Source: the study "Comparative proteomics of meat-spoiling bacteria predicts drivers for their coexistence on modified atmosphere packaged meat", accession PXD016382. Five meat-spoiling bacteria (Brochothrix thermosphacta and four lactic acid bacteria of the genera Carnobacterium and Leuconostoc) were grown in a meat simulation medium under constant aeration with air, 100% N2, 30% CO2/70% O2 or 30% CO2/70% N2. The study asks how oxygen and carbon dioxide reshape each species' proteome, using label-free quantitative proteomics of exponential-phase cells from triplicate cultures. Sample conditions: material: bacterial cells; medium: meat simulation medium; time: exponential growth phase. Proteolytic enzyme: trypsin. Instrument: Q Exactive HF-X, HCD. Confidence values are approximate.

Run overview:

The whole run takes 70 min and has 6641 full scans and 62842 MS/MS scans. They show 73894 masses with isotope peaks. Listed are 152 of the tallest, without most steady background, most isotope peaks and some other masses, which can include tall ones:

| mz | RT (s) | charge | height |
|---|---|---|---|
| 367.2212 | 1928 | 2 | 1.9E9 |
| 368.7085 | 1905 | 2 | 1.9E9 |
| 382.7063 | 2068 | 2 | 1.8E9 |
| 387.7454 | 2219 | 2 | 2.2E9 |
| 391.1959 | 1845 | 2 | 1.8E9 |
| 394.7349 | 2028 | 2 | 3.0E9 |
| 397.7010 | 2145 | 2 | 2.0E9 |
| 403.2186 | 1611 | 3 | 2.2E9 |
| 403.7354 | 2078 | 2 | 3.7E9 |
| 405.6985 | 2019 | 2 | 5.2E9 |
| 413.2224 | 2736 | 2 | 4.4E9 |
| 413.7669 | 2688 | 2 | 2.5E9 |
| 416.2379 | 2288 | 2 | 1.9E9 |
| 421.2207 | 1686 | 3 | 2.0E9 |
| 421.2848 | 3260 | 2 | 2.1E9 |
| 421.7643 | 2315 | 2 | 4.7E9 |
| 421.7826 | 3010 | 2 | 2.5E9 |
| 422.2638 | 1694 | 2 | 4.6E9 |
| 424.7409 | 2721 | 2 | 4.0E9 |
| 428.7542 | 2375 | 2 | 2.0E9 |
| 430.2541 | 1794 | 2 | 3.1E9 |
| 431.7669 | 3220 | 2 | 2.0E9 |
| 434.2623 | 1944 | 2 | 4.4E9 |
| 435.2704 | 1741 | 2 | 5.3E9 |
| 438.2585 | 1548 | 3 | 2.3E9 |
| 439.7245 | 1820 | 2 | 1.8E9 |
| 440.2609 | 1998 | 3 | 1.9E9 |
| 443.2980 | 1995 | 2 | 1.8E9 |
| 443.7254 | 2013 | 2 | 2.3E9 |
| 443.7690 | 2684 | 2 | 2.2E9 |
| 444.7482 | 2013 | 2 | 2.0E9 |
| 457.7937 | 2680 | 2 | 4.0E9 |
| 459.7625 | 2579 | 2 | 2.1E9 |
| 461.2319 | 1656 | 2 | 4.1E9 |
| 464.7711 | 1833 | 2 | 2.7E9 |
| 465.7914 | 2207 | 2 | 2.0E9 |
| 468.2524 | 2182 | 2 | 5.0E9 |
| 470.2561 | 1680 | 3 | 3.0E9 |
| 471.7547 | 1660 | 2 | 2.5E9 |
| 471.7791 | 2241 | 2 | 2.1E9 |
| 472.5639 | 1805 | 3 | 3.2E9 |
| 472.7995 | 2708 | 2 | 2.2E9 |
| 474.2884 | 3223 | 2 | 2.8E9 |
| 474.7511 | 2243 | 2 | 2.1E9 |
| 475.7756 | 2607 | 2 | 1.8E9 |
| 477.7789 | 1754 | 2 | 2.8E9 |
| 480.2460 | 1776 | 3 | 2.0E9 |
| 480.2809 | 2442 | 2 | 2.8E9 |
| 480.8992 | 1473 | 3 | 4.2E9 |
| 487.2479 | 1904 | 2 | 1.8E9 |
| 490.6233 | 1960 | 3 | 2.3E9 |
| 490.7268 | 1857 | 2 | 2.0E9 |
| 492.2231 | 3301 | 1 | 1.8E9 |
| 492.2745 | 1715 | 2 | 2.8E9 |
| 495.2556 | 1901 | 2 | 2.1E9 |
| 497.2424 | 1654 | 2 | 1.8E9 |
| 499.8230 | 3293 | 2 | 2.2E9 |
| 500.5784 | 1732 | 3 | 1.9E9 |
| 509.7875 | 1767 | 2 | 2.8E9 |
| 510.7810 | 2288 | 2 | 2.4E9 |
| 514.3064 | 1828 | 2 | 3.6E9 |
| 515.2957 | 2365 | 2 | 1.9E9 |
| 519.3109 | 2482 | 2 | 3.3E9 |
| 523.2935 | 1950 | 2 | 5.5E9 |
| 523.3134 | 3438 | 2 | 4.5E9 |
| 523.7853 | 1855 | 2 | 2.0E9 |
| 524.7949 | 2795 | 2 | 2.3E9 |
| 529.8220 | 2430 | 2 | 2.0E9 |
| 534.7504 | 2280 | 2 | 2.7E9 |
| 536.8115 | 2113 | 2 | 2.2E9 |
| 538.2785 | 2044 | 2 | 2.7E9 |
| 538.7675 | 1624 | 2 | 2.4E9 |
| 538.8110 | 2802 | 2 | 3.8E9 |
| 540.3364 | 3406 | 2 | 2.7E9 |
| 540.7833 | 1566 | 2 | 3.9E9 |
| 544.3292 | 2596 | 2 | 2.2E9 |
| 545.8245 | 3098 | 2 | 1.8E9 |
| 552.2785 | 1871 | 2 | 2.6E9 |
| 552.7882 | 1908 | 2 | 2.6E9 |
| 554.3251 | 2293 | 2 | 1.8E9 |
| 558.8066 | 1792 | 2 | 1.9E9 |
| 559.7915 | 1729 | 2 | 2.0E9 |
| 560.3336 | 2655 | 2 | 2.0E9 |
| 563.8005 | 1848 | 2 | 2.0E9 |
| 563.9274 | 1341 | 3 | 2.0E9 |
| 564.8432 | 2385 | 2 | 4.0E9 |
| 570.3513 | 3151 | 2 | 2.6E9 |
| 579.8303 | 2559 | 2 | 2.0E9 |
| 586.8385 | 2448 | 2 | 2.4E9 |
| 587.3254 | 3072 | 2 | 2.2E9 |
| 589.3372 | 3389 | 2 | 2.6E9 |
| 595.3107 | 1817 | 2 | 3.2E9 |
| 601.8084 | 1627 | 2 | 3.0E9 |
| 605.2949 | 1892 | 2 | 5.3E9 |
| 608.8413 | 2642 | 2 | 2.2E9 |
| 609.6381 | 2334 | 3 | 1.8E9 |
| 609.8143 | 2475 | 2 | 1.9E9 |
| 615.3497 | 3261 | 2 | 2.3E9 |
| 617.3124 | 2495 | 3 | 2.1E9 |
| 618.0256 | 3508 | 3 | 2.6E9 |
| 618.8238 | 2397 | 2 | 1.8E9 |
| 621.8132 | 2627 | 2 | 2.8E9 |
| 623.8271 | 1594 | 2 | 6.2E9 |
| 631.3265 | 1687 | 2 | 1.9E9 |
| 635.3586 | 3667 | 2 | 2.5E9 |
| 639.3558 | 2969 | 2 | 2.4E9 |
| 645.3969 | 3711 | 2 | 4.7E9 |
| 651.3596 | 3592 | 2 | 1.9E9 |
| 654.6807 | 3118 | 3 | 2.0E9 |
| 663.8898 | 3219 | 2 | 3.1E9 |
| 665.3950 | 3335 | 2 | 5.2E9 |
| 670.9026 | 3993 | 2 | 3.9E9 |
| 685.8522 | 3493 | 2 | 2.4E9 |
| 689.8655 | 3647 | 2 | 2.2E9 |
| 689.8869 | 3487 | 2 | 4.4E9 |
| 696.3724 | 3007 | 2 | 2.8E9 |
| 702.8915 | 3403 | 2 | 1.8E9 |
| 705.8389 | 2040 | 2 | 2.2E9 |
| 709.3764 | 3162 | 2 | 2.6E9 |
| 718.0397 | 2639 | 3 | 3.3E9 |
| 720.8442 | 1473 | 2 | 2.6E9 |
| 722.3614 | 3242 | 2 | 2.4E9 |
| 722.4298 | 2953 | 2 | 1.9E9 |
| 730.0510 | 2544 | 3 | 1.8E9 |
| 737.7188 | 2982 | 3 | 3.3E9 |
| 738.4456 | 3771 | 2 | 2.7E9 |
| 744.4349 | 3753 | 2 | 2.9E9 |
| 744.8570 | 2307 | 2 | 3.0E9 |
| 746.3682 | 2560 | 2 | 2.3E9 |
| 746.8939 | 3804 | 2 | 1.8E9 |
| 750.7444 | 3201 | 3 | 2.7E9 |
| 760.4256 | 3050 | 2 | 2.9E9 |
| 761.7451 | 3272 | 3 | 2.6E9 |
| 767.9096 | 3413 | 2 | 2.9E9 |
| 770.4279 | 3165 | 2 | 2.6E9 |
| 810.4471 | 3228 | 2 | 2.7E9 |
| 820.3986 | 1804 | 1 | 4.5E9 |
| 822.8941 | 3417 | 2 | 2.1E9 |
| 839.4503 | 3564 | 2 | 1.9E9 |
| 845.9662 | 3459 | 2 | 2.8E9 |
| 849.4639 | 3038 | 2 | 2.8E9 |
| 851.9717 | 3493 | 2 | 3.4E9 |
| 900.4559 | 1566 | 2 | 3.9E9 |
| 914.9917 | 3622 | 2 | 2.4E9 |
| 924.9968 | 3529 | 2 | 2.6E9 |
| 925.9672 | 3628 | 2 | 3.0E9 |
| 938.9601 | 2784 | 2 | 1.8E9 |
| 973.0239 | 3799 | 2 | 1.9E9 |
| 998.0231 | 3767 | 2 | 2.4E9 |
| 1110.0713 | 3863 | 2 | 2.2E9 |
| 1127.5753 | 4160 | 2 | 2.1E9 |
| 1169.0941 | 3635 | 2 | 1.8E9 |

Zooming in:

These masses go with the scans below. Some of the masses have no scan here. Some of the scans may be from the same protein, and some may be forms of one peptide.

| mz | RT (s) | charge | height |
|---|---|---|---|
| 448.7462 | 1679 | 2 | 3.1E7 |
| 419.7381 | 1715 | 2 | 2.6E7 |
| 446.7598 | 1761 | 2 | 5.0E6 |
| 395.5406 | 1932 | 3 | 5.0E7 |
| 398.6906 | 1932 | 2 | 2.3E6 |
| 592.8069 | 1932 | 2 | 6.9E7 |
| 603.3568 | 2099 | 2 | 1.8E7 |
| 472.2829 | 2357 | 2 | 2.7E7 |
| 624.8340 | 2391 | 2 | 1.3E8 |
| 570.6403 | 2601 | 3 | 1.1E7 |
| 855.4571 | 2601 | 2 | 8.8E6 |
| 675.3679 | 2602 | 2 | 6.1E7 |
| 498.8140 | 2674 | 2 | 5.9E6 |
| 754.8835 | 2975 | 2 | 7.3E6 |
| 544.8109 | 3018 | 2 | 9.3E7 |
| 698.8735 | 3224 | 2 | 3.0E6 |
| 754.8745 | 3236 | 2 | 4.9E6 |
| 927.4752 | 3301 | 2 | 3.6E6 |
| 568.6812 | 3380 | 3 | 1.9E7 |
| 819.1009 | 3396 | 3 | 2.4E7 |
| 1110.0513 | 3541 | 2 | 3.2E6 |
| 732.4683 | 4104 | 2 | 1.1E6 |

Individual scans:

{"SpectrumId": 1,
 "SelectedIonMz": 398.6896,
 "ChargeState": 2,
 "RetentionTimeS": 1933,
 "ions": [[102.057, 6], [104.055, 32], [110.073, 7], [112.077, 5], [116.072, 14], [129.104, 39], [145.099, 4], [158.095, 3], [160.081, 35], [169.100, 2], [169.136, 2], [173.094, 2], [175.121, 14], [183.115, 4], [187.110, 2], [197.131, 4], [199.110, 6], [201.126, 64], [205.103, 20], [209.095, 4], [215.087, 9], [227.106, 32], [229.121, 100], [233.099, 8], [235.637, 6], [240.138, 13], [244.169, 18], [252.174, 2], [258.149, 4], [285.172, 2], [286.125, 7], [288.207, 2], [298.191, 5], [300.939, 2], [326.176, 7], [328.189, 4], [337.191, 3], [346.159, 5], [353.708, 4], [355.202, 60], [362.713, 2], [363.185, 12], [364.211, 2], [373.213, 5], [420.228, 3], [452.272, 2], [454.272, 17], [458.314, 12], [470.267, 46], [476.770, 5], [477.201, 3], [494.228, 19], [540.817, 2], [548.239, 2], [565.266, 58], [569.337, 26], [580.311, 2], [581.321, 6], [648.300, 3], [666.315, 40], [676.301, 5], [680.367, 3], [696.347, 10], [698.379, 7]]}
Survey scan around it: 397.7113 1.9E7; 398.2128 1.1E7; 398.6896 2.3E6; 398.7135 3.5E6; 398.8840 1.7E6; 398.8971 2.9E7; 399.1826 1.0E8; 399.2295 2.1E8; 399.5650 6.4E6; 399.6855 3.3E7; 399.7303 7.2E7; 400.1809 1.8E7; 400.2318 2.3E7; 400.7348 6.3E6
Potential peptides: unassigned

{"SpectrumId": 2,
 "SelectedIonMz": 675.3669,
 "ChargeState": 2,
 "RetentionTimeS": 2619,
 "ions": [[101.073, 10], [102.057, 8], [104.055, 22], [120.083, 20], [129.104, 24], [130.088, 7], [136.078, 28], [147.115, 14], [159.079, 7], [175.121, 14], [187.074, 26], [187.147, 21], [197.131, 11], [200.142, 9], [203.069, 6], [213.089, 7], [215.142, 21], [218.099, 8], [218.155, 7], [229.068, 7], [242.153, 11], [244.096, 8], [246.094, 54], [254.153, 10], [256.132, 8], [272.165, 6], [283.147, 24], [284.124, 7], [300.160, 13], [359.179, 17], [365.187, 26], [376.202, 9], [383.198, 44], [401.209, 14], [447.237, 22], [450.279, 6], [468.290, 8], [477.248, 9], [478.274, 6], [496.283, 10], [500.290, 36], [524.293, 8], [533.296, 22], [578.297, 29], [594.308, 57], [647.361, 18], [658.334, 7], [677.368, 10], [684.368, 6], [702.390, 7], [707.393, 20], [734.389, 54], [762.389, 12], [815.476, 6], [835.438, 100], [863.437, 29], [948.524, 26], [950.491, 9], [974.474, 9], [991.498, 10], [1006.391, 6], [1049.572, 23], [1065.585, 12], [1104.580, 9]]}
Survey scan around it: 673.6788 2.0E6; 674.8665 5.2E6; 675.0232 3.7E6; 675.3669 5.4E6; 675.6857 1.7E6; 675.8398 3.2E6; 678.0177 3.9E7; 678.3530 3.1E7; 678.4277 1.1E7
Potential peptides:
1) EGLTITGVTTSNR at M+1 (prob. 0.99)
From: Ribose-5-phosphate isomerase A (rpiA, A0AAW9K5K0)
Identified fragments: y_8 at 835.438, y_7 at 734.389, b_4-H2O at 383.198, y_5 at 578.297, y_9 at 948.524, b_2 at 187.074, y_10 at 1049.572, y_1 at 175.121, b_4 at 401.209, b_3 at 300.160, y_6 at 677.368, b_5-H2O at 496.283, y_3 at 376.202, y_4 at 477.248, a_1 at 102.057, a_2 at 159.079, a_3 at 272.165

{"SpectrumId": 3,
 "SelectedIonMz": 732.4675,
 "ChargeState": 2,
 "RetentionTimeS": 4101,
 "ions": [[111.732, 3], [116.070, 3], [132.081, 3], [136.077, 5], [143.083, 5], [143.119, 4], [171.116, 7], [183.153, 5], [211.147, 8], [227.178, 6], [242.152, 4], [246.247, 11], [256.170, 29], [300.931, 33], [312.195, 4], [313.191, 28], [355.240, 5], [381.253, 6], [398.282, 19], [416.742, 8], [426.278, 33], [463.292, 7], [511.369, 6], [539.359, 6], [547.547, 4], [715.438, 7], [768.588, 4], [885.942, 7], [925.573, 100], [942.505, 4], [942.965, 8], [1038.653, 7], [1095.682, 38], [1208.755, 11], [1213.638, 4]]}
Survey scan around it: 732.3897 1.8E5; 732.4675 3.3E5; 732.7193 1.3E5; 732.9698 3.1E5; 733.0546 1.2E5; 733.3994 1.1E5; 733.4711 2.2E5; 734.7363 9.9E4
Potential peptides:
1) AAIIGIPLGIWIAR (prob. 0.90)
From: ABC transporter permease (RAK27_17105, A0AAW9K700)
Identified fragments: y_8 at 925.573, y_10 at 1095.682, b_5 at 426.278, b_3 at 256.170, a_5 at 398.282, y_11 at 1208.755, internal IP at 211.147, y_6 at 715.438, internal IG at 171.116, y_9 at 1038.653, y_8^2+ at 463.292, internal II at 227.178, a_6 at 511.369, b_6 at 539.359, internal IGIP at 381.253, internal IP-CO at 183.153, internal AIIG at 355.240, b_2 at 143.083, internal IG-CO at 143.119

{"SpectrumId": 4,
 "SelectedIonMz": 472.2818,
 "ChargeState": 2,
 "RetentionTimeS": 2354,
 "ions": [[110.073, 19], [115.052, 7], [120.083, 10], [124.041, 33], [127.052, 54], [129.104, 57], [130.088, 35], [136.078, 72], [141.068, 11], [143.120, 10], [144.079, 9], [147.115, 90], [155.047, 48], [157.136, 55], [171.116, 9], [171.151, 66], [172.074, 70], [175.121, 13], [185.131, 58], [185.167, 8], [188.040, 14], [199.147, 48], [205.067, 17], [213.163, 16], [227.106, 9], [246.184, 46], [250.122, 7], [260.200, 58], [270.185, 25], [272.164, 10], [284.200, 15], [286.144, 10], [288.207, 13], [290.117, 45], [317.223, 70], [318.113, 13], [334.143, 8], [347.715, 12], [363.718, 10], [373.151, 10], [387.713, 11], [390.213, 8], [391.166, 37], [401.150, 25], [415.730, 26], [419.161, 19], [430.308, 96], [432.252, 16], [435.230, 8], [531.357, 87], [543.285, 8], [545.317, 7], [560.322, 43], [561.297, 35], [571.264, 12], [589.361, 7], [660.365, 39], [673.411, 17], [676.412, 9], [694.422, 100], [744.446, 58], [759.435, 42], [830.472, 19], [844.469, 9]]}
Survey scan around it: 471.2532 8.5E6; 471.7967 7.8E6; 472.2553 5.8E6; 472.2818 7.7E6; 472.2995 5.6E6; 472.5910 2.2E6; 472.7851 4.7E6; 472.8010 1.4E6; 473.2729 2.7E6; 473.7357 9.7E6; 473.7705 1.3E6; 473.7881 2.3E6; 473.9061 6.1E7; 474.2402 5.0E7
Potential peptides:
1) LAVVEGDIK (prob. 0.99)
From: Probable nitronate monooxygenase (fabK, A0AAW9K4D0)
Identified fragments: y_1 at 147.115, b_2 at 185.131, y_2 at 260.200, y_1-H2O at 129.104, a_2 at 157.136, y_7 at 759.435, y_6 at 660.365, y_5 at 561.297, y_1-NH3 at 130.088, y_8 at 830.472, y_4 at 432.252, b_3 at 284.200, internal VEG at 286.144, y_5-H2O at 543.285
Apparently also in the isolation window: VVAIGISQR, 2+, precursor 471.80. Ions: y_1 at 175.121, b_2 at 199.147, b_3 at 270.185, y_3 at 390.213, y_5 at 560.322, y_6 at 673.411, y_7 at 744.446

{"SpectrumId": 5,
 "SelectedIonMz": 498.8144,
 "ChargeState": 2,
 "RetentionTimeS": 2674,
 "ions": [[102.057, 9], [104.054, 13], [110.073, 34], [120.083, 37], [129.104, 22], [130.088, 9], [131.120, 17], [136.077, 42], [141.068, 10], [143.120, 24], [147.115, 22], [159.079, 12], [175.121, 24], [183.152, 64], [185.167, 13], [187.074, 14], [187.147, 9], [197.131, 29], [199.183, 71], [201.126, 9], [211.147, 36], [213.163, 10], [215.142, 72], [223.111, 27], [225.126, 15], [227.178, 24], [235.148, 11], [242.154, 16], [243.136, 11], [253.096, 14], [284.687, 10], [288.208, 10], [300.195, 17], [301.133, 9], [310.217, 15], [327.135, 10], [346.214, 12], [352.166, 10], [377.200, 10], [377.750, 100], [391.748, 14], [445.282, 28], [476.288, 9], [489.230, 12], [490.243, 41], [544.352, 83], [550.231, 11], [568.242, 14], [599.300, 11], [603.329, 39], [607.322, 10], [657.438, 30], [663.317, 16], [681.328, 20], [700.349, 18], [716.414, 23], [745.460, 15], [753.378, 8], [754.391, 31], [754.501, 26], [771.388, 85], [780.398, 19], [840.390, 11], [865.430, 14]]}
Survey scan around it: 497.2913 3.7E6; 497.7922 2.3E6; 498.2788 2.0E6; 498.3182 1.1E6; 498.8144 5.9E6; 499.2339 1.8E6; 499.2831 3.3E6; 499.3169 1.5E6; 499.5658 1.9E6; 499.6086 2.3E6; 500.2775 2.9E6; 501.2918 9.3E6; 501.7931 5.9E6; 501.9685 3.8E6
Potential peptides:
1) ELPIVVQAK (prob. 0.99)
From: MupG family TIM beta-alpha barrel fold protein (RAK27_02175, A0AAW9JQ73)
Identified fragments: y_7^2+ at 377.750, y_5 at 544.352, a_2 at 215.142, y_6 at 657.438, y_4 at 445.282, y_1-H2O at 129.104, y_1 at 147.115, b_2-H2O at 225.126, internal PIV at 310.217, y_3 at 346.214, b_2 at 243.136, a_1 at 102.057, y_1-NH3 at 130.088, y_2-NH3 at 201.126

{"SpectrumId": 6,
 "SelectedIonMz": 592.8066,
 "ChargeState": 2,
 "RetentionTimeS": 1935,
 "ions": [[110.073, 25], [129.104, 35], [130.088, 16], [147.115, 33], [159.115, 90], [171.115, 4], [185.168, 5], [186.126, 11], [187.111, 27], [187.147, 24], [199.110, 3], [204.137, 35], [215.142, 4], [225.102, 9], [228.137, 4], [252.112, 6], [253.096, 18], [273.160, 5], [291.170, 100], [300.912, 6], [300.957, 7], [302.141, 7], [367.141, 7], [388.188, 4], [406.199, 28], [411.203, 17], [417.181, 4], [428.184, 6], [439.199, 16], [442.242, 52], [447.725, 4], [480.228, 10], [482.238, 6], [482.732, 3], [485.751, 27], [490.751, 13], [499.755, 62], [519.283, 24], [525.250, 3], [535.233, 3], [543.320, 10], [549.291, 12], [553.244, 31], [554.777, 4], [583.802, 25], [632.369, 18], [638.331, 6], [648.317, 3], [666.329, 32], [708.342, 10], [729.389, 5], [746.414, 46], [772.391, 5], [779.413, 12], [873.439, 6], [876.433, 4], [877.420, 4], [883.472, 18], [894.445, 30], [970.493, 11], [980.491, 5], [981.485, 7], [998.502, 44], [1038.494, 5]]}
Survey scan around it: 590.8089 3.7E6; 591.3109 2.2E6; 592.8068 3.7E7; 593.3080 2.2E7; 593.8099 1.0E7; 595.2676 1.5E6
Potential peptides:
1) SVDHNILDSGK (prob. 0.99)
From: ABC transporter permease (RAK27_17105, A0AAW9K700)
Identified fragments: y_3 at 291.170, a_2 at 159.115, y_9^2+ at 499.755, y_8^2+ at 442.242, y_7 at 746.414, y_9 at 998.502, y_1-H2O at 129.104, y_2 at 204.137, y_1 at 147.115, b_6 at 666.329, b_5 at 553.244, b_8 at 894.445, y_4 at 406.199, b_2 at 187.111, parent-H2O^2+ at 583.802, H immonium at 110.073, y_5 at 519.283, y_8 at 883.472, internal DH at 253.096, y_6 at 632.369, a_4 at 411.203, b_4 at 439.199, y_1-NH3 at 130.088, y_9-H2O^2+ at 490.751, y_10^2+ at 549.291, b_7 at 779.413, y_2-H2O at 186.126, internal DHNI at 480.228, internal DH-CO at 225.102, b_9 at 981.485, b_3 at 302.141, internal DHN at 367.141, a_6 at 638.331, b_9-H2O^2+ at 482.238, internal HN at 252.112, b_10 at 1038.494, y_7-NH3 at 729.389, y_9-H2O at 980.491, y_3-H2O at 273.160, internal NI at 228.137, y_4-H2O at 388.188, b_8^2+ at 447.725, b_8-H2O at 876.433, b_8-NH3 at 877.420, b_6-H2O at 648.317, a_5 at 525.250, b_5-H2O at 535.233, b_9-NH3^2+ at 482.732

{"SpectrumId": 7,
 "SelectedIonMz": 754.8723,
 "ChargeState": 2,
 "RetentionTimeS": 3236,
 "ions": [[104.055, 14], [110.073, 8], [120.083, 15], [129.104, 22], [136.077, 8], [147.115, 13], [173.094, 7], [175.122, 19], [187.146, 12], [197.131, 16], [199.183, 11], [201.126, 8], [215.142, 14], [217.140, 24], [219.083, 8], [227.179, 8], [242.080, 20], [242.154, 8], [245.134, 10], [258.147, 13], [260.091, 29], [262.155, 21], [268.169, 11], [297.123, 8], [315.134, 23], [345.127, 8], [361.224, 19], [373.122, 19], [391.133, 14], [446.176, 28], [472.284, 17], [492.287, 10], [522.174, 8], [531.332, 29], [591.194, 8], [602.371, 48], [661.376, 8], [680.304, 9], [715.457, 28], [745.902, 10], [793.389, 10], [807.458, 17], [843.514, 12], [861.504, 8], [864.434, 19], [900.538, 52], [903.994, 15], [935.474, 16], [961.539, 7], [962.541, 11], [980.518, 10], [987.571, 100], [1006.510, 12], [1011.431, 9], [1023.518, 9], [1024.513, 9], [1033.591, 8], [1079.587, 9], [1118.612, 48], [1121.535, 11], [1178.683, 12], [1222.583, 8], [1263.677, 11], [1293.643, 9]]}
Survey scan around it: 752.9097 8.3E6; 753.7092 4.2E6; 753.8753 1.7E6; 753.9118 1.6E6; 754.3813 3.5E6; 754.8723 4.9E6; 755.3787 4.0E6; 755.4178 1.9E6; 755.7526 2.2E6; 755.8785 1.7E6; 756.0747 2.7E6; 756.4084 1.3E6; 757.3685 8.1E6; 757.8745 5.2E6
Potential peptides:
1) N(deam)GSMMSGQIAGLVSR (prob. 0.98)
From: Probable nitronate monooxygenase (fabK, A0AAW9K4D0)
Identified fragments: y_10 at 987.571, y_9 at 900.538, y_11 at 1118.612, y_6 at 602.371, y_5 at 531.332, b_3 at 260.091, y_7 at 715.457, y_2 at 262.155, b_3-H2O at 242.080, y_3 at 361.224, b_4-H2O at 373.122, y_1 at 175.122, M immonium at 104.055, b_4 at 391.133, y_8 at 843.514, internal SM at 219.083, b_5 at 522.174, b_6-H2O at 591.194, internal QI at 242.154

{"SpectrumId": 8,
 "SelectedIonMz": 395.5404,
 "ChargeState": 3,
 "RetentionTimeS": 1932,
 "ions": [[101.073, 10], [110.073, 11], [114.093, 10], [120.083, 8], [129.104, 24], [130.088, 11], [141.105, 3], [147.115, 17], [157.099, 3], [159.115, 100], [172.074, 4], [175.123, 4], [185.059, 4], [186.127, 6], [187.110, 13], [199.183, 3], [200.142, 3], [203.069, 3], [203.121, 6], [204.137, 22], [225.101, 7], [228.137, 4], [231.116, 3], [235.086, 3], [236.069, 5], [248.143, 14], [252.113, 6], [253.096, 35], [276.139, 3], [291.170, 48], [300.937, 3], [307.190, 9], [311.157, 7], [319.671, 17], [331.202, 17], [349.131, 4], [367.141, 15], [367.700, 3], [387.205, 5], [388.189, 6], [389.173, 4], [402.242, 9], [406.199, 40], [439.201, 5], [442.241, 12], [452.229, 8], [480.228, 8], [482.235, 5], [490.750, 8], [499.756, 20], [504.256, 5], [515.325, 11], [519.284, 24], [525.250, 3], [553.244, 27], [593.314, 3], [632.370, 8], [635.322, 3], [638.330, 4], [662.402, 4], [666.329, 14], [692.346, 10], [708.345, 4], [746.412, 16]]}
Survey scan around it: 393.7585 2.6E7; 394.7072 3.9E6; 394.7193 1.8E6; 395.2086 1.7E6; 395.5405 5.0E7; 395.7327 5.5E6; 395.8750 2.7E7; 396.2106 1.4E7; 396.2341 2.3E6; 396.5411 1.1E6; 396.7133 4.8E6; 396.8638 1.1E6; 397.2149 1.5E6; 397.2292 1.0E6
The same neutral mass as scan 6, in a different charge state and at about the same time. Recurring here: that scan's y_2, y_3, y_4, y_5, y_6, y_7, y_8^2+ and y_9^2+.
Potential peptides:
1) SVDHNILDSGK (prob. 0.99)
From: ABC transporter permease (RAK27_17105, A0AAW9K700)
Identified fragments: a_2 at 159.115, y_3 at 291.170, y_4 at 406.199, internal DH at 253.096, b_5 at 553.244, y_1-H2O at 129.104, y_5 at 519.284, y_2 at 204.137, y_9^2+ at 499.756, y_1 at 147.115, y_7 at 746.412, internal DHN at 367.141, b_6 at 666.329, b_2 at 187.110, y_8^2+ at 442.241, y_1-NH3 at 130.088, H immonium at 110.073, y_9-H2O^2+ at 490.750, internal DHNI at 480.228, y_6 at 632.370, internal DH-CO at 225.101, y_2-H2O at 186.127, internal HN at 252.113, y_4-H2O at 388.189, b_9-H2O^2+ at 482.235, b_4 at 439.201, a_6 at 638.330, internal DS-H2O at 185.059, y_4-NH3 at 389.173, internal NI at 228.137, internal NI-CO at 200.142, a_5 at 525.250, internal DS at 203.069

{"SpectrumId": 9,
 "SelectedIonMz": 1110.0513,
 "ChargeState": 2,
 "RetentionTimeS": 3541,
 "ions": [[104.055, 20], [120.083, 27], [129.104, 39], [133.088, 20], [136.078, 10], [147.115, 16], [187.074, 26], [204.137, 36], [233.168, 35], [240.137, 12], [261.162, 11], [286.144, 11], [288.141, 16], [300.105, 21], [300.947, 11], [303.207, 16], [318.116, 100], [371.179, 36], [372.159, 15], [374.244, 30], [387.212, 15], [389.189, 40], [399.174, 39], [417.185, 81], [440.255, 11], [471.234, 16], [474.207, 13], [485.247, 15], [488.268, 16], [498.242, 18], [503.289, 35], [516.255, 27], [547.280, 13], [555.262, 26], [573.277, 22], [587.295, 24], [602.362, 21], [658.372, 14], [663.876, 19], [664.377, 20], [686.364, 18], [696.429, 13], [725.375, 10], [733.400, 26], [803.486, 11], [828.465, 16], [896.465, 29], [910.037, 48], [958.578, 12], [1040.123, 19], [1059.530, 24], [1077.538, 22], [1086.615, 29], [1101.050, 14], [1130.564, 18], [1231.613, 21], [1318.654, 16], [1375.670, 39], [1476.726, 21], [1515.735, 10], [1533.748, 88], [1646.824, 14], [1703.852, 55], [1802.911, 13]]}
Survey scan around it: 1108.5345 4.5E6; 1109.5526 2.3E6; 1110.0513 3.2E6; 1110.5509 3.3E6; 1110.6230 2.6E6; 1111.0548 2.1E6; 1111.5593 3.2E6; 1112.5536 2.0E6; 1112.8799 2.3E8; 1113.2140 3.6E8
Potential peptides:
1) EGMVVGLGTGSTAYYMVEAVGK (prob. 0.99)
From: Ribose-5-phosphate isomerase A (rpiA, A0AAW9K5K0)
Identified fragments: b_3 at 318.116, y_15 at 1533.748, b_4 at 417.185, y_17 at 1703.852, a_4 at 389.189, y_1-H2O at 129.104, b_4-H2O at 399.174, y_13 at 1375.670, y_2 at 204.137, y_5 at 503.289, y_4 at 374.244, y_8 at 896.465, b_5 at 516.255, b_2 at 187.074, y_7 at 733.400, b_6-H2O at 555.262, y_9 at 1059.530, b_6 at 573.277, y_6 at 602.362, y_14 at 1476.726, y_11 at 1231.613, b_3-H2O at 300.105, M immonium at 104.055, b_5-H2O at 498.242, y_10 at 1130.564, b_7 at 686.364, y_12 at 1318.654, y_1 at 147.115, internal GMV at 288.141, y_3 at 303.207, internal GMVV at 387.212, parent-H2O^2+ at 1101.050, y_16 at 1646.824, a_7 at 658.372, y_18 at 1802.911, Y immonium at 136.078, b_8-H2O at 725.375, y_15-H2O at 1515.735

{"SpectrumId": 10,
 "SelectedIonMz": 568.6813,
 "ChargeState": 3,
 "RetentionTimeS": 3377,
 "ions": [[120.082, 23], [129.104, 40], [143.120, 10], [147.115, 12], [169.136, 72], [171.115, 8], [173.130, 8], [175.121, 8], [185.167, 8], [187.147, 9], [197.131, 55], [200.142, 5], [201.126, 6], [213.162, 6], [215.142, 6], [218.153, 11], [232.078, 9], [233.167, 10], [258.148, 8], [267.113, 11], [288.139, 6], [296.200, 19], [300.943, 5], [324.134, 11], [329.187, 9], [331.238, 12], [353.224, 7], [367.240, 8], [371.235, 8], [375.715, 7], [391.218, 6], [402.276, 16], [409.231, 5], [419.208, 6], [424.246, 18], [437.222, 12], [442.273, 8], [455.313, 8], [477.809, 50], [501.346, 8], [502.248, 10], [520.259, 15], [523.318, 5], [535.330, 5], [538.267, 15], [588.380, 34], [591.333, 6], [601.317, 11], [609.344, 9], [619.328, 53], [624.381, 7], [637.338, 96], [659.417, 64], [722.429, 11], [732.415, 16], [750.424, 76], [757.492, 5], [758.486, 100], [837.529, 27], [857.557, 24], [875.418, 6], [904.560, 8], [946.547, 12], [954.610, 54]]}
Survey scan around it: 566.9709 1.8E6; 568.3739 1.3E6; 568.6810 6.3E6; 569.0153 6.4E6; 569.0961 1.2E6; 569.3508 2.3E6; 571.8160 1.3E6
Potential peptides:
1) EHGITVIPVVASVALAK (prob. 0.99)
From: Probable nitronate monooxygenase (fabK, A0AAW9K4D0)
Identified fragments: y_8 at 758.486, b_6 at 637.338, b_7 at 750.424, internal PV-CO at 169.136, y_7 at 659.417, internal PV at 197.131, y_10 at 954.610, b_6-H2O at 619.328, y_10^2+ at 477.809, y_1-H2O at 129.104, y_6 at 588.380, y_9 at 857.557, internal PVV at 296.200, b_8^2+ at 424.246, b_7-H2O at 732.415, y_4 at 402.276, b_5 at 538.267, b_5-H2O at 520.259, b_9 at 946.547, y_1 at 147.115, b_4 at 437.222, y_3 at 331.238, a_7 at 722.429, b_3 at 324.134, b_2 at 267.113, y_2 at 218.153, internal GI-CO at 143.120, internal IT-CO at 187.147, a_6 at 609.344, internal ASVA at 329.187, y_5 at 501.346, internal VI-CO at 185.167, internal VAS at 258.148, internal GI at 171.115, internal PVVA at 367.240, y_8-NH3^2+ at 371.235, b_7^2+ at 375.715, internal IT at 215.142, b_4-H2O at 419.208, y_2-NH3 at 201.126, internal VI at 213.162, y_2-H2O at 200.142

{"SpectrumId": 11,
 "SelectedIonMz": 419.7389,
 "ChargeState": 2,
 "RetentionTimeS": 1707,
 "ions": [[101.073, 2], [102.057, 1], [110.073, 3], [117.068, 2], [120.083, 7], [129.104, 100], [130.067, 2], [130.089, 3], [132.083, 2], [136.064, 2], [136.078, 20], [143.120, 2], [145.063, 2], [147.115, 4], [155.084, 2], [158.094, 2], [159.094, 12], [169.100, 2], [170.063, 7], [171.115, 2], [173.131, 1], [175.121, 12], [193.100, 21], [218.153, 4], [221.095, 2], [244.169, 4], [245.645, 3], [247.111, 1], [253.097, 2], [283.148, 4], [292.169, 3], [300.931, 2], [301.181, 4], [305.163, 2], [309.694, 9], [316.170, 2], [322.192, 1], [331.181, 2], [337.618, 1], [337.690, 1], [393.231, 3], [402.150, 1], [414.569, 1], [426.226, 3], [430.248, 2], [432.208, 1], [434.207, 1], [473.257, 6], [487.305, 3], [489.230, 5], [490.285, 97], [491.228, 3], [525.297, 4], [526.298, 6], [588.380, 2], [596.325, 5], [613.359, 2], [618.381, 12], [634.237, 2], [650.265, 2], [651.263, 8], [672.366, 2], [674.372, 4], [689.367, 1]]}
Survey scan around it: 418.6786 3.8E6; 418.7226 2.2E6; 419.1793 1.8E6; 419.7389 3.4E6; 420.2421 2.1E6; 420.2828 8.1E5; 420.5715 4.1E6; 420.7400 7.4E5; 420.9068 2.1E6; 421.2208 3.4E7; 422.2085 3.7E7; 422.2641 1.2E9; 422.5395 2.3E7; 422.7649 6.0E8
Potential peptides:
1) GYKPAFR (prob. 0.85)
From: Ribose-5-phosphate isomerase A (rpiA, A0AAW9K5K0)
Identified fragments: y_4 at 490.285, a_2 at 193.100, Y immonium at 136.078, y_5 at 618.381, y_1 at 175.121, y_5^2+ at 309.694, F immonium at 120.083, y_4-NH3 at 473.257, y_5-NH3^2+ at 301.181, y_3 at 393.231, internal YK at 292.169, y_4^2+ at 245.645, y_2-NH3 at 305.163, b_2 at 221.095, internal PA at 169.100, y_1-NH3 at 158.094, b_3-H2O at 331.181, internal PAF at 316.170, y_2 at 322.192

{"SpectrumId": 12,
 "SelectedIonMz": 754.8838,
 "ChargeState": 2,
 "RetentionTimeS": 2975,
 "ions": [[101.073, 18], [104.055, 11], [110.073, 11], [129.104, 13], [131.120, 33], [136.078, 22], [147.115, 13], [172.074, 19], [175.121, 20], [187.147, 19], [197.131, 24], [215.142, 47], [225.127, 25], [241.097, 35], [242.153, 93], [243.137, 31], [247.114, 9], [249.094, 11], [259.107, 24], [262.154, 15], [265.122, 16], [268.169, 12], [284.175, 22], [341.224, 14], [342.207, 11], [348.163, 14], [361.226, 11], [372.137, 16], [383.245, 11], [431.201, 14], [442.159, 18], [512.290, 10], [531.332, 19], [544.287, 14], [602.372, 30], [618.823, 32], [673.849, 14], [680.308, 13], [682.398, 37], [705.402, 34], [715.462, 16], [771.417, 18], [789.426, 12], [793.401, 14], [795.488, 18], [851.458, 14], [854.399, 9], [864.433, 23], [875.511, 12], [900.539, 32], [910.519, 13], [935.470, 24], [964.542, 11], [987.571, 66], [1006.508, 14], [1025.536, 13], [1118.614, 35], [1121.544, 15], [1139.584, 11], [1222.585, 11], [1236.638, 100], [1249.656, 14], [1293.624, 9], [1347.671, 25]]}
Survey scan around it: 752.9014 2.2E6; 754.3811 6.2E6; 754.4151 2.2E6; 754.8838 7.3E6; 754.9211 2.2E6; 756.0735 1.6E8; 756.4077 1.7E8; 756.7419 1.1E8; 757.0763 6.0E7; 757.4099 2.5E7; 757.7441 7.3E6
Potential peptides:
1) NGSMMSGQIAGLVSR at M+1 (prob. 0.99)
From: Probable nitronate monooxygenase (fabK, A0AAW9K4D0)
Identified fragments: internal IAG at 242.153, y_10 at 987.571, y_11 at 1118.614, b_3-H2O at 241.097, y_9 at 900.539, y_6 at 602.372, b_3 at 259.107, y_1 at 175.121, y_5 at 531.332, b_2 at 172.074, Q immonium at 101.073, y_7 at 715.462, b_4-H2O at 372.137, y_2 at 262.154, internal AGLV at 341.224, y_12 at 1249.656, M immonium at 104.055, y_3 at 361.226

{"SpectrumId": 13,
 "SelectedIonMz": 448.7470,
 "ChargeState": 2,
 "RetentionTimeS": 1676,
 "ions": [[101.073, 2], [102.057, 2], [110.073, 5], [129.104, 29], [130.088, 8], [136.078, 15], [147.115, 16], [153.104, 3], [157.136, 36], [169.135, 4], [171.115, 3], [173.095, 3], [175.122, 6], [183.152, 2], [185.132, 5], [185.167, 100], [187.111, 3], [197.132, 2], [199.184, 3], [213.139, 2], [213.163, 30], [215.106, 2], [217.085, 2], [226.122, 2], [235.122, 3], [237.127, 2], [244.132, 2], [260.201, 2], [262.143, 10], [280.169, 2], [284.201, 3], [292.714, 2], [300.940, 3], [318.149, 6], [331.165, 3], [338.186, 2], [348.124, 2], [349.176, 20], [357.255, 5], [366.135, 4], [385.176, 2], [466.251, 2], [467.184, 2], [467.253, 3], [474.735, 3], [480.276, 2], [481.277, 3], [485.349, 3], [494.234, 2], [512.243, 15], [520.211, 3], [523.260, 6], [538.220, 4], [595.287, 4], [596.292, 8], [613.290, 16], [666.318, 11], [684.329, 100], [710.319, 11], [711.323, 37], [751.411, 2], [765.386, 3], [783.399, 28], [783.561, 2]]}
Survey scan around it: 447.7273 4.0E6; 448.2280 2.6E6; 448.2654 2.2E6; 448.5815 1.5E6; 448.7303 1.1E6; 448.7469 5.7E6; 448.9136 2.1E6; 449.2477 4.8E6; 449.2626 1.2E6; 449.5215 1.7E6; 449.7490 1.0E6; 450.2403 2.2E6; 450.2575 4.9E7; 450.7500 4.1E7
Potential peptides:
1) IVATYSDK (prob. 0.99)
From: Ribose-5-phosphate isomerase A (rpiA, A0AAW9K5K0)
Identified fragments: a_2 at 185.167, y_6 at 684.329, b_2 at 213.163, y_1-H2O at 129.104, y_7 at 783.399, y_3 at 349.176, y_1 at 147.115, y_5 at 613.290, y_4 at 512.243, Y immonium at 136.078, y_6-H2O at 666.318, y_2 at 262.143, y_1-NH3 at 130.088, internal YSD at 366.135, internal VA at 171.115, y_7-H2O at 765.386, internal AT at 173.095, y_3-H2O at 331.165, b_3 at 284.201, y_4-H2O at 494.234, internal TYSD at 467.184, internal YSD-H2O at 348.124, y_2-H2O at 244.132

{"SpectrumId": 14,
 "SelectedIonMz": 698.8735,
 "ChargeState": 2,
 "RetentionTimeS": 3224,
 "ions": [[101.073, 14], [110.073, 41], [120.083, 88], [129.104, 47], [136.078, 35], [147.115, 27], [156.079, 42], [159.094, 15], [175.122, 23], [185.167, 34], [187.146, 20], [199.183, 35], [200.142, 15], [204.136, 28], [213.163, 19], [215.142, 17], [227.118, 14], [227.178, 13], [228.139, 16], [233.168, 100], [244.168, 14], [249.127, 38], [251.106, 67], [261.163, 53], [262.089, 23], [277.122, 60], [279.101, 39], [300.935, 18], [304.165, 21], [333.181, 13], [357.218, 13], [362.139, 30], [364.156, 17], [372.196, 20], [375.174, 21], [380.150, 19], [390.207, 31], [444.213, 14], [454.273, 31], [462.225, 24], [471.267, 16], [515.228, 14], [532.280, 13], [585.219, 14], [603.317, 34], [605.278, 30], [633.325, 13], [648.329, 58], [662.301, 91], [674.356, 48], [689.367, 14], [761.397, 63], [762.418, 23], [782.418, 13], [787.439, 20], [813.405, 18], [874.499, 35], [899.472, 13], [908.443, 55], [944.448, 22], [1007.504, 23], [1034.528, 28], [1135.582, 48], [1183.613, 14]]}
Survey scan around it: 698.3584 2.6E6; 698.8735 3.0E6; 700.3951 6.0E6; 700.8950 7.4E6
Potential peptides:
1) IFTC(cam)LLSVEEGK at M+1 (prob. 0.99)
From: MupG family TIM beta-alpha barrel fold protein (RAK27_02175, A0AAW9JQ73)
Identified fragments: a_2 at 233.168, F immonium at 120.083, y_6 at 648.329, b_2 at 261.163, y_10 at 1135.582, y_1-H2O at 129.104, y_8 at 874.499, y_9 at 1034.528, y_2 at 204.136, y_1 at 147.115, y_4 at 462.225, internal TC(cam)L at 375.174, y_4-H2O at 444.213, parent-H2O^2+ at 689.367, y_3 at 333.181

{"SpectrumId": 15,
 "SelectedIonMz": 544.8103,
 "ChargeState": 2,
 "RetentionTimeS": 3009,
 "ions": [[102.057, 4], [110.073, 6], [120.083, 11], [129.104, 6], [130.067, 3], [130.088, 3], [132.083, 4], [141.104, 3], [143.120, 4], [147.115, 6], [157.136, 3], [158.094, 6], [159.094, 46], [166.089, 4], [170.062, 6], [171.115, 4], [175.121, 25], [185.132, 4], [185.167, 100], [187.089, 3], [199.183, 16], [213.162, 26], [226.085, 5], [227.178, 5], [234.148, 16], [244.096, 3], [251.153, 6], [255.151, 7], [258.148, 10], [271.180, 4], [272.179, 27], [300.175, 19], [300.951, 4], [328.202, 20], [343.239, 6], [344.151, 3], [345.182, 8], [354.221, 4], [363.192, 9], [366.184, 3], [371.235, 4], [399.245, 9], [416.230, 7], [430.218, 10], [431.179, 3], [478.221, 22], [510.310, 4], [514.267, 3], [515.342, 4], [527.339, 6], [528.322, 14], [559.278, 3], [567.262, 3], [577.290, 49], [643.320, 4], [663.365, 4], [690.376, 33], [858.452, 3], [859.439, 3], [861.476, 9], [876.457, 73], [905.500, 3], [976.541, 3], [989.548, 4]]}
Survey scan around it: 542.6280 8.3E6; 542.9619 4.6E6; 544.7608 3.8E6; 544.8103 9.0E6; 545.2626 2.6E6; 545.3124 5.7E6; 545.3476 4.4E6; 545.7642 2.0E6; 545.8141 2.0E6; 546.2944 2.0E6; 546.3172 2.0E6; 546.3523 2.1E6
Potential peptides:
1) VIWIVDESK (prob. 0.99)
From: Ribose-5-phosphate isomerase A (rpiA, A0AAW9K5K0)
Identified fragments: a_2 at 185.167, y_7 at 876.457, y_5 at 577.290, W immonium at 159.094, y_6 at 690.376, internal IW-CO at 272.179, b_2 at 213.162, y_4 at 478.221, internal IW at 300.175, y_2 at 234.148, y_7-NH3^2+ at 430.218, b_3 at 399.245, y_3 at 363.192, y_3-H2O at 345.182, y_1-H2O at 129.104, y_1 at 147.115, y_8 at 989.548, E immonium at 102.057, y_1-NH3 at 130.088, internal VDE at 344.151, y_7-H2O at 858.452, y_5-H2O at 559.278

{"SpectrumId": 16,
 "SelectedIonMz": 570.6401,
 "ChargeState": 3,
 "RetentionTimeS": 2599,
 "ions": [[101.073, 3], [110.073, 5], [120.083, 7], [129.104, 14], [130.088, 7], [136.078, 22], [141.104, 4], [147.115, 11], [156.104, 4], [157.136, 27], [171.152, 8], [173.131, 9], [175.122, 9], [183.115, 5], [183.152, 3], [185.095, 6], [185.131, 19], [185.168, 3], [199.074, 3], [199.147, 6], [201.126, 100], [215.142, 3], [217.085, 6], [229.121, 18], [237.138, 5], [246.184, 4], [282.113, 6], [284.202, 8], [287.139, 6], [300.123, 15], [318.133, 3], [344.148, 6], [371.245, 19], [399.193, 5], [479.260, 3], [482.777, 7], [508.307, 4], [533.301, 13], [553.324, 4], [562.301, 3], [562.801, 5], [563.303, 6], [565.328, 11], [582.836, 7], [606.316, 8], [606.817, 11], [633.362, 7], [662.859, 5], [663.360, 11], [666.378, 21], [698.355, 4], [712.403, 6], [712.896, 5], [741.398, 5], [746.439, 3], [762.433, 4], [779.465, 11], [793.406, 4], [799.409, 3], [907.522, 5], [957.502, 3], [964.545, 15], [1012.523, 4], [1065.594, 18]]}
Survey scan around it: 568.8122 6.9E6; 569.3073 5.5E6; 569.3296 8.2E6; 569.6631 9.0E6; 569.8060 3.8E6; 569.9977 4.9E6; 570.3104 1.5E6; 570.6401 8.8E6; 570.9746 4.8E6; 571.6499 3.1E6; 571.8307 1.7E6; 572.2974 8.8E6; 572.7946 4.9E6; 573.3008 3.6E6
Potential peptides:
1) DIDTTVTGQITGHPVR (prob. 0.99)
From: Probable nitronate monooxygenase (fabK, A0AAW9K4D0)
Identified fragments: a_2 at 201.126, y_6 at 666.378, y_3 at 371.245, y_10 at 1065.594, b_2 at 229.121, internal DTT-H2O at 300.123, y_9 at 964.545, y_10^2+ at 533.301, y_7 at 779.465, y_5 at 565.328, y_1 at 175.122, y_12^2+ at 633.362, y_9^2+ at 482.777, y_11^2+ at 582.836, internal DT at 217.085, b_3 at 344.148, internal TGQ at 287.139, y_8 at 907.522, y_14^2+ at 741.398, H immonium at 110.073, y_4 at 508.307, y_7-NH3 at 762.433, internal DT-H2O at 199.074, internal DTT at 318.133, Q immonium at 101.073, internal IT at 215.142

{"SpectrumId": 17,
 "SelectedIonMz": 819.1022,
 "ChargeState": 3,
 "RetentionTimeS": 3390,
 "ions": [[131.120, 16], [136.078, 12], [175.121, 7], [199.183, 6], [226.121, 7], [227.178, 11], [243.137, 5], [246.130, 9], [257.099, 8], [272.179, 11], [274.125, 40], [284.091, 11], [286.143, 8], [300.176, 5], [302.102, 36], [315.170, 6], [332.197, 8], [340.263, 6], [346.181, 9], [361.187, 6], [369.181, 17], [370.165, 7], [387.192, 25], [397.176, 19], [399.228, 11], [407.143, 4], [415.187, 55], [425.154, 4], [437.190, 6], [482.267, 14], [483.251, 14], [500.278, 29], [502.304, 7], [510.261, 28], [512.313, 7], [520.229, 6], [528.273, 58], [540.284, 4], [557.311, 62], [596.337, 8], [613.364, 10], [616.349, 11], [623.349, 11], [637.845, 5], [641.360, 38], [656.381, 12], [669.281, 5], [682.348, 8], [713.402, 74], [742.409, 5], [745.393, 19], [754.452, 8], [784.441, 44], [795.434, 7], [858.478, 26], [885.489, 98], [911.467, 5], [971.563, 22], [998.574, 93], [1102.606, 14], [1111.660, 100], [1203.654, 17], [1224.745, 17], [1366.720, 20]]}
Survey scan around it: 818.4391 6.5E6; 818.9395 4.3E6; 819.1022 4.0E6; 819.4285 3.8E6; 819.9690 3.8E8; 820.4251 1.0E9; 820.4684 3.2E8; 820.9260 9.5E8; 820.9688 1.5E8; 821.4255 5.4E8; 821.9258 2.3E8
Potential peptides: unassigned

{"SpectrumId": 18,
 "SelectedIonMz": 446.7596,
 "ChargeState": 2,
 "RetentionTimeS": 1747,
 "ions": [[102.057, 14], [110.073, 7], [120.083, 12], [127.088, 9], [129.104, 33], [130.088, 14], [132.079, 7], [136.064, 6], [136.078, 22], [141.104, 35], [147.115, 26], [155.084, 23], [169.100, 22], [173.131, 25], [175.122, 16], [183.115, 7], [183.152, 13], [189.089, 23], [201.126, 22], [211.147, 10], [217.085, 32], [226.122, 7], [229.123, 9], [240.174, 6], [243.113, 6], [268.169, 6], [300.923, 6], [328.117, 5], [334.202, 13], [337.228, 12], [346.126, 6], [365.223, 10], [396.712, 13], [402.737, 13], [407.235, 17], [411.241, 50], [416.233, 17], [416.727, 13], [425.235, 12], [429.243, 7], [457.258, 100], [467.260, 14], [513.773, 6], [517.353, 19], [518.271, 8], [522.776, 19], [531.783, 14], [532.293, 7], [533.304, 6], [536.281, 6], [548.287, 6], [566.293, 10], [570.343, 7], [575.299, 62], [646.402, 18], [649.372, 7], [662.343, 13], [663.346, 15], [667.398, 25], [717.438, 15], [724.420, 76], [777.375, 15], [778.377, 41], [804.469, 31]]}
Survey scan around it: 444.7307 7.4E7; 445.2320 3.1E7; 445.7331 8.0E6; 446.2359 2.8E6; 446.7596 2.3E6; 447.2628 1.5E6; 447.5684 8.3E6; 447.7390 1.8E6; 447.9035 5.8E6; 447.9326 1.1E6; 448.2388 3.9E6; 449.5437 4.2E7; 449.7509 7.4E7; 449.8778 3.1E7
Potential peptides:
1) APGPIPANR (prob. 0.99)
From: WxL domain-containing protein (RAK27_13215, A0AAW9K848)
Identified fragments: y_4 at 457.258, y_7 at 724.420, y_8^2+ at 411.241, a_2 at 141.104, y_6 at 667.398, b_2 at 169.100, y_1 at 175.122, y_6^2+ at 334.202, internal PGPI at 365.223, y_5 at 570.343, b_3 at 226.122, internal GPI at 268.169

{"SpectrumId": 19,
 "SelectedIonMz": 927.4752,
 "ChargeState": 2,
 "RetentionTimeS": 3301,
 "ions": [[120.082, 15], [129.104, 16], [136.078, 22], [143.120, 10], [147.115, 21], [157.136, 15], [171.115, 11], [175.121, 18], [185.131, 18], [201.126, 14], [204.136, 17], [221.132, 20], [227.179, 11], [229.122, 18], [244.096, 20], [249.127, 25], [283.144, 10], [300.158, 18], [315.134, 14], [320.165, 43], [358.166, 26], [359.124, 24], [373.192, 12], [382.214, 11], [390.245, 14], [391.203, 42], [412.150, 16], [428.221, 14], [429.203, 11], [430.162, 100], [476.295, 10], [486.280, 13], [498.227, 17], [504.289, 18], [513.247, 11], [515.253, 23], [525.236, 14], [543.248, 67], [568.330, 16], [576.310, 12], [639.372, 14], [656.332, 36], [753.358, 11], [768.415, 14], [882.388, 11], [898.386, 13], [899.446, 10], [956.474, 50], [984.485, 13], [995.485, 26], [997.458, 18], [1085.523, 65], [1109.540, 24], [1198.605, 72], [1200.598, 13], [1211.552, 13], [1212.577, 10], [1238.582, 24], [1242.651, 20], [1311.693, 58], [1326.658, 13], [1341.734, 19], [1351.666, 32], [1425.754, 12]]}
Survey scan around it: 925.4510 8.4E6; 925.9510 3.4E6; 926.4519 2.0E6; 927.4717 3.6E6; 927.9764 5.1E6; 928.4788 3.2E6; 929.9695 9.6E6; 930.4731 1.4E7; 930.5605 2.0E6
Potential peptides:
1) DGADAIIIEGMEAGGHIGK (prob. 0.90)
From: Probable nitronate monooxygenase (fabK, A0AAW9K4D0)
Identified fragments: b_5 at 430.162, y_12 at 1198.605, b_6 at 543.248, y_11 at 1085.523, y_13 at 1311.693, y_10 at 956.474, b_7 at 656.332, b_4 at 359.124, a_6 at 515.253, y_1 at 147.115, b_3 at 244.096, internal AI at 185.131, internal DAI at 300.158, y_2 at 204.136, b_5-H2O at 412.150, y_1-H2O at 129.104, y_6 at 568.330, internal AI-CO at 157.136, y_8 at 768.415, b_6-H2O at 525.236, y_7 at 639.372, internal GADA at 315.134, internal IG at 171.115, internal II at 227.179, internal IG-CO at 143.120, y_9 at 899.446

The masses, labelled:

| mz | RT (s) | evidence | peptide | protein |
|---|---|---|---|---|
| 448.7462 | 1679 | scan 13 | IVATYSDK | rpiA |
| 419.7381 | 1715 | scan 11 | GYKPAFR | rpiA |
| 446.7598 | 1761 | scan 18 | APGPIPANR | WxL domain-containing protein (A0AAW9K848) |
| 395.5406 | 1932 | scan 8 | SVDHNILDSGK | ABC transporter permease (A0AAW9K700) |
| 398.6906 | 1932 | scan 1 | unknown | - |
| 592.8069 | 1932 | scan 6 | SVDHNILDSGK | ABC transporter permease (A0AAW9K700) |
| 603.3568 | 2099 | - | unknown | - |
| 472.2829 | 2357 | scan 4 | LAVVEGDIK | fabK |
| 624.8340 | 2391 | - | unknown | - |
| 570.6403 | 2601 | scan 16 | DIDTTVTGQITGHPVR | fabK |
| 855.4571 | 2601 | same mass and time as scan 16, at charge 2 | DIDTTVTGQITGHPVR | fabK |
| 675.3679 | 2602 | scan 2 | EGLTITGVTTSNR at M+1 | rpiA |
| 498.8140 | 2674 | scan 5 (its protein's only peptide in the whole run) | ELPIVVQAK | MupG family TIM beta-alpha barrel fold protein (A0AAW9JQ73) (rests on one peptide) |
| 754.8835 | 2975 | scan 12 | NGSMMSGQIAGLVSR at M+1 | fabK |
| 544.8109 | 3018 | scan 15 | VIWIVDESK | rpiA |
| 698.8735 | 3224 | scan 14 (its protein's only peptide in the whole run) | IFTC(cam)LLSVEEGK at M+1 | MupG family TIM beta-alpha barrel fold protein (A0AAW9JQ73) (rests on one peptide) |
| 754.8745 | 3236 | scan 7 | N(deam)GSMMSGQIAGLVSR | fabK |
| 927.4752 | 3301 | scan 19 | DGADAIIIEGMEAGGHIGK | fabK |
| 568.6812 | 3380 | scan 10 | EHGITVIPVVASVALAK | fabK |
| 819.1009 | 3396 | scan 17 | unknown | - |
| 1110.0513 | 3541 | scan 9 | EGMVVGLGTGSTAYYMVEAVGK | rpiA |
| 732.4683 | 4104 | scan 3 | AAIIGIPLGIWIAR | ABC transporter permease (A0AAW9K700) |

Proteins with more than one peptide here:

- Scans 2, 9, 11, 13 and 15: 5 peptides of Ribose-5-phosphate isomerase A (rpiA, A0AAW9K5K0). These scans cover residues 17-38, 42-54, 104-120 and 150-156 of its 223 residues.
- Scans 3, 6 and 8: 2 peptides of ABC transporter permease (RAK27_17105, A0AAW9K700). These scans cover residues 39-52 and 112-122 of its 219 residues.
- Scans 4, 7, 10, 12, 16 and 19: 5 peptides of Probable nitronate monooxygenase (fabK, A0AAW9K4D0). These scans cover residues 108-124, 129-147, 215-230 and 268-291 of its 317 residues.
- Scans 5 and 14: 2 peptides of MupG family TIM beta-alpha barrel fold protein (RAK27_02175, A0AAW9JQ73). These scans cover residues 33-44 and 203-211 of its 362 residues.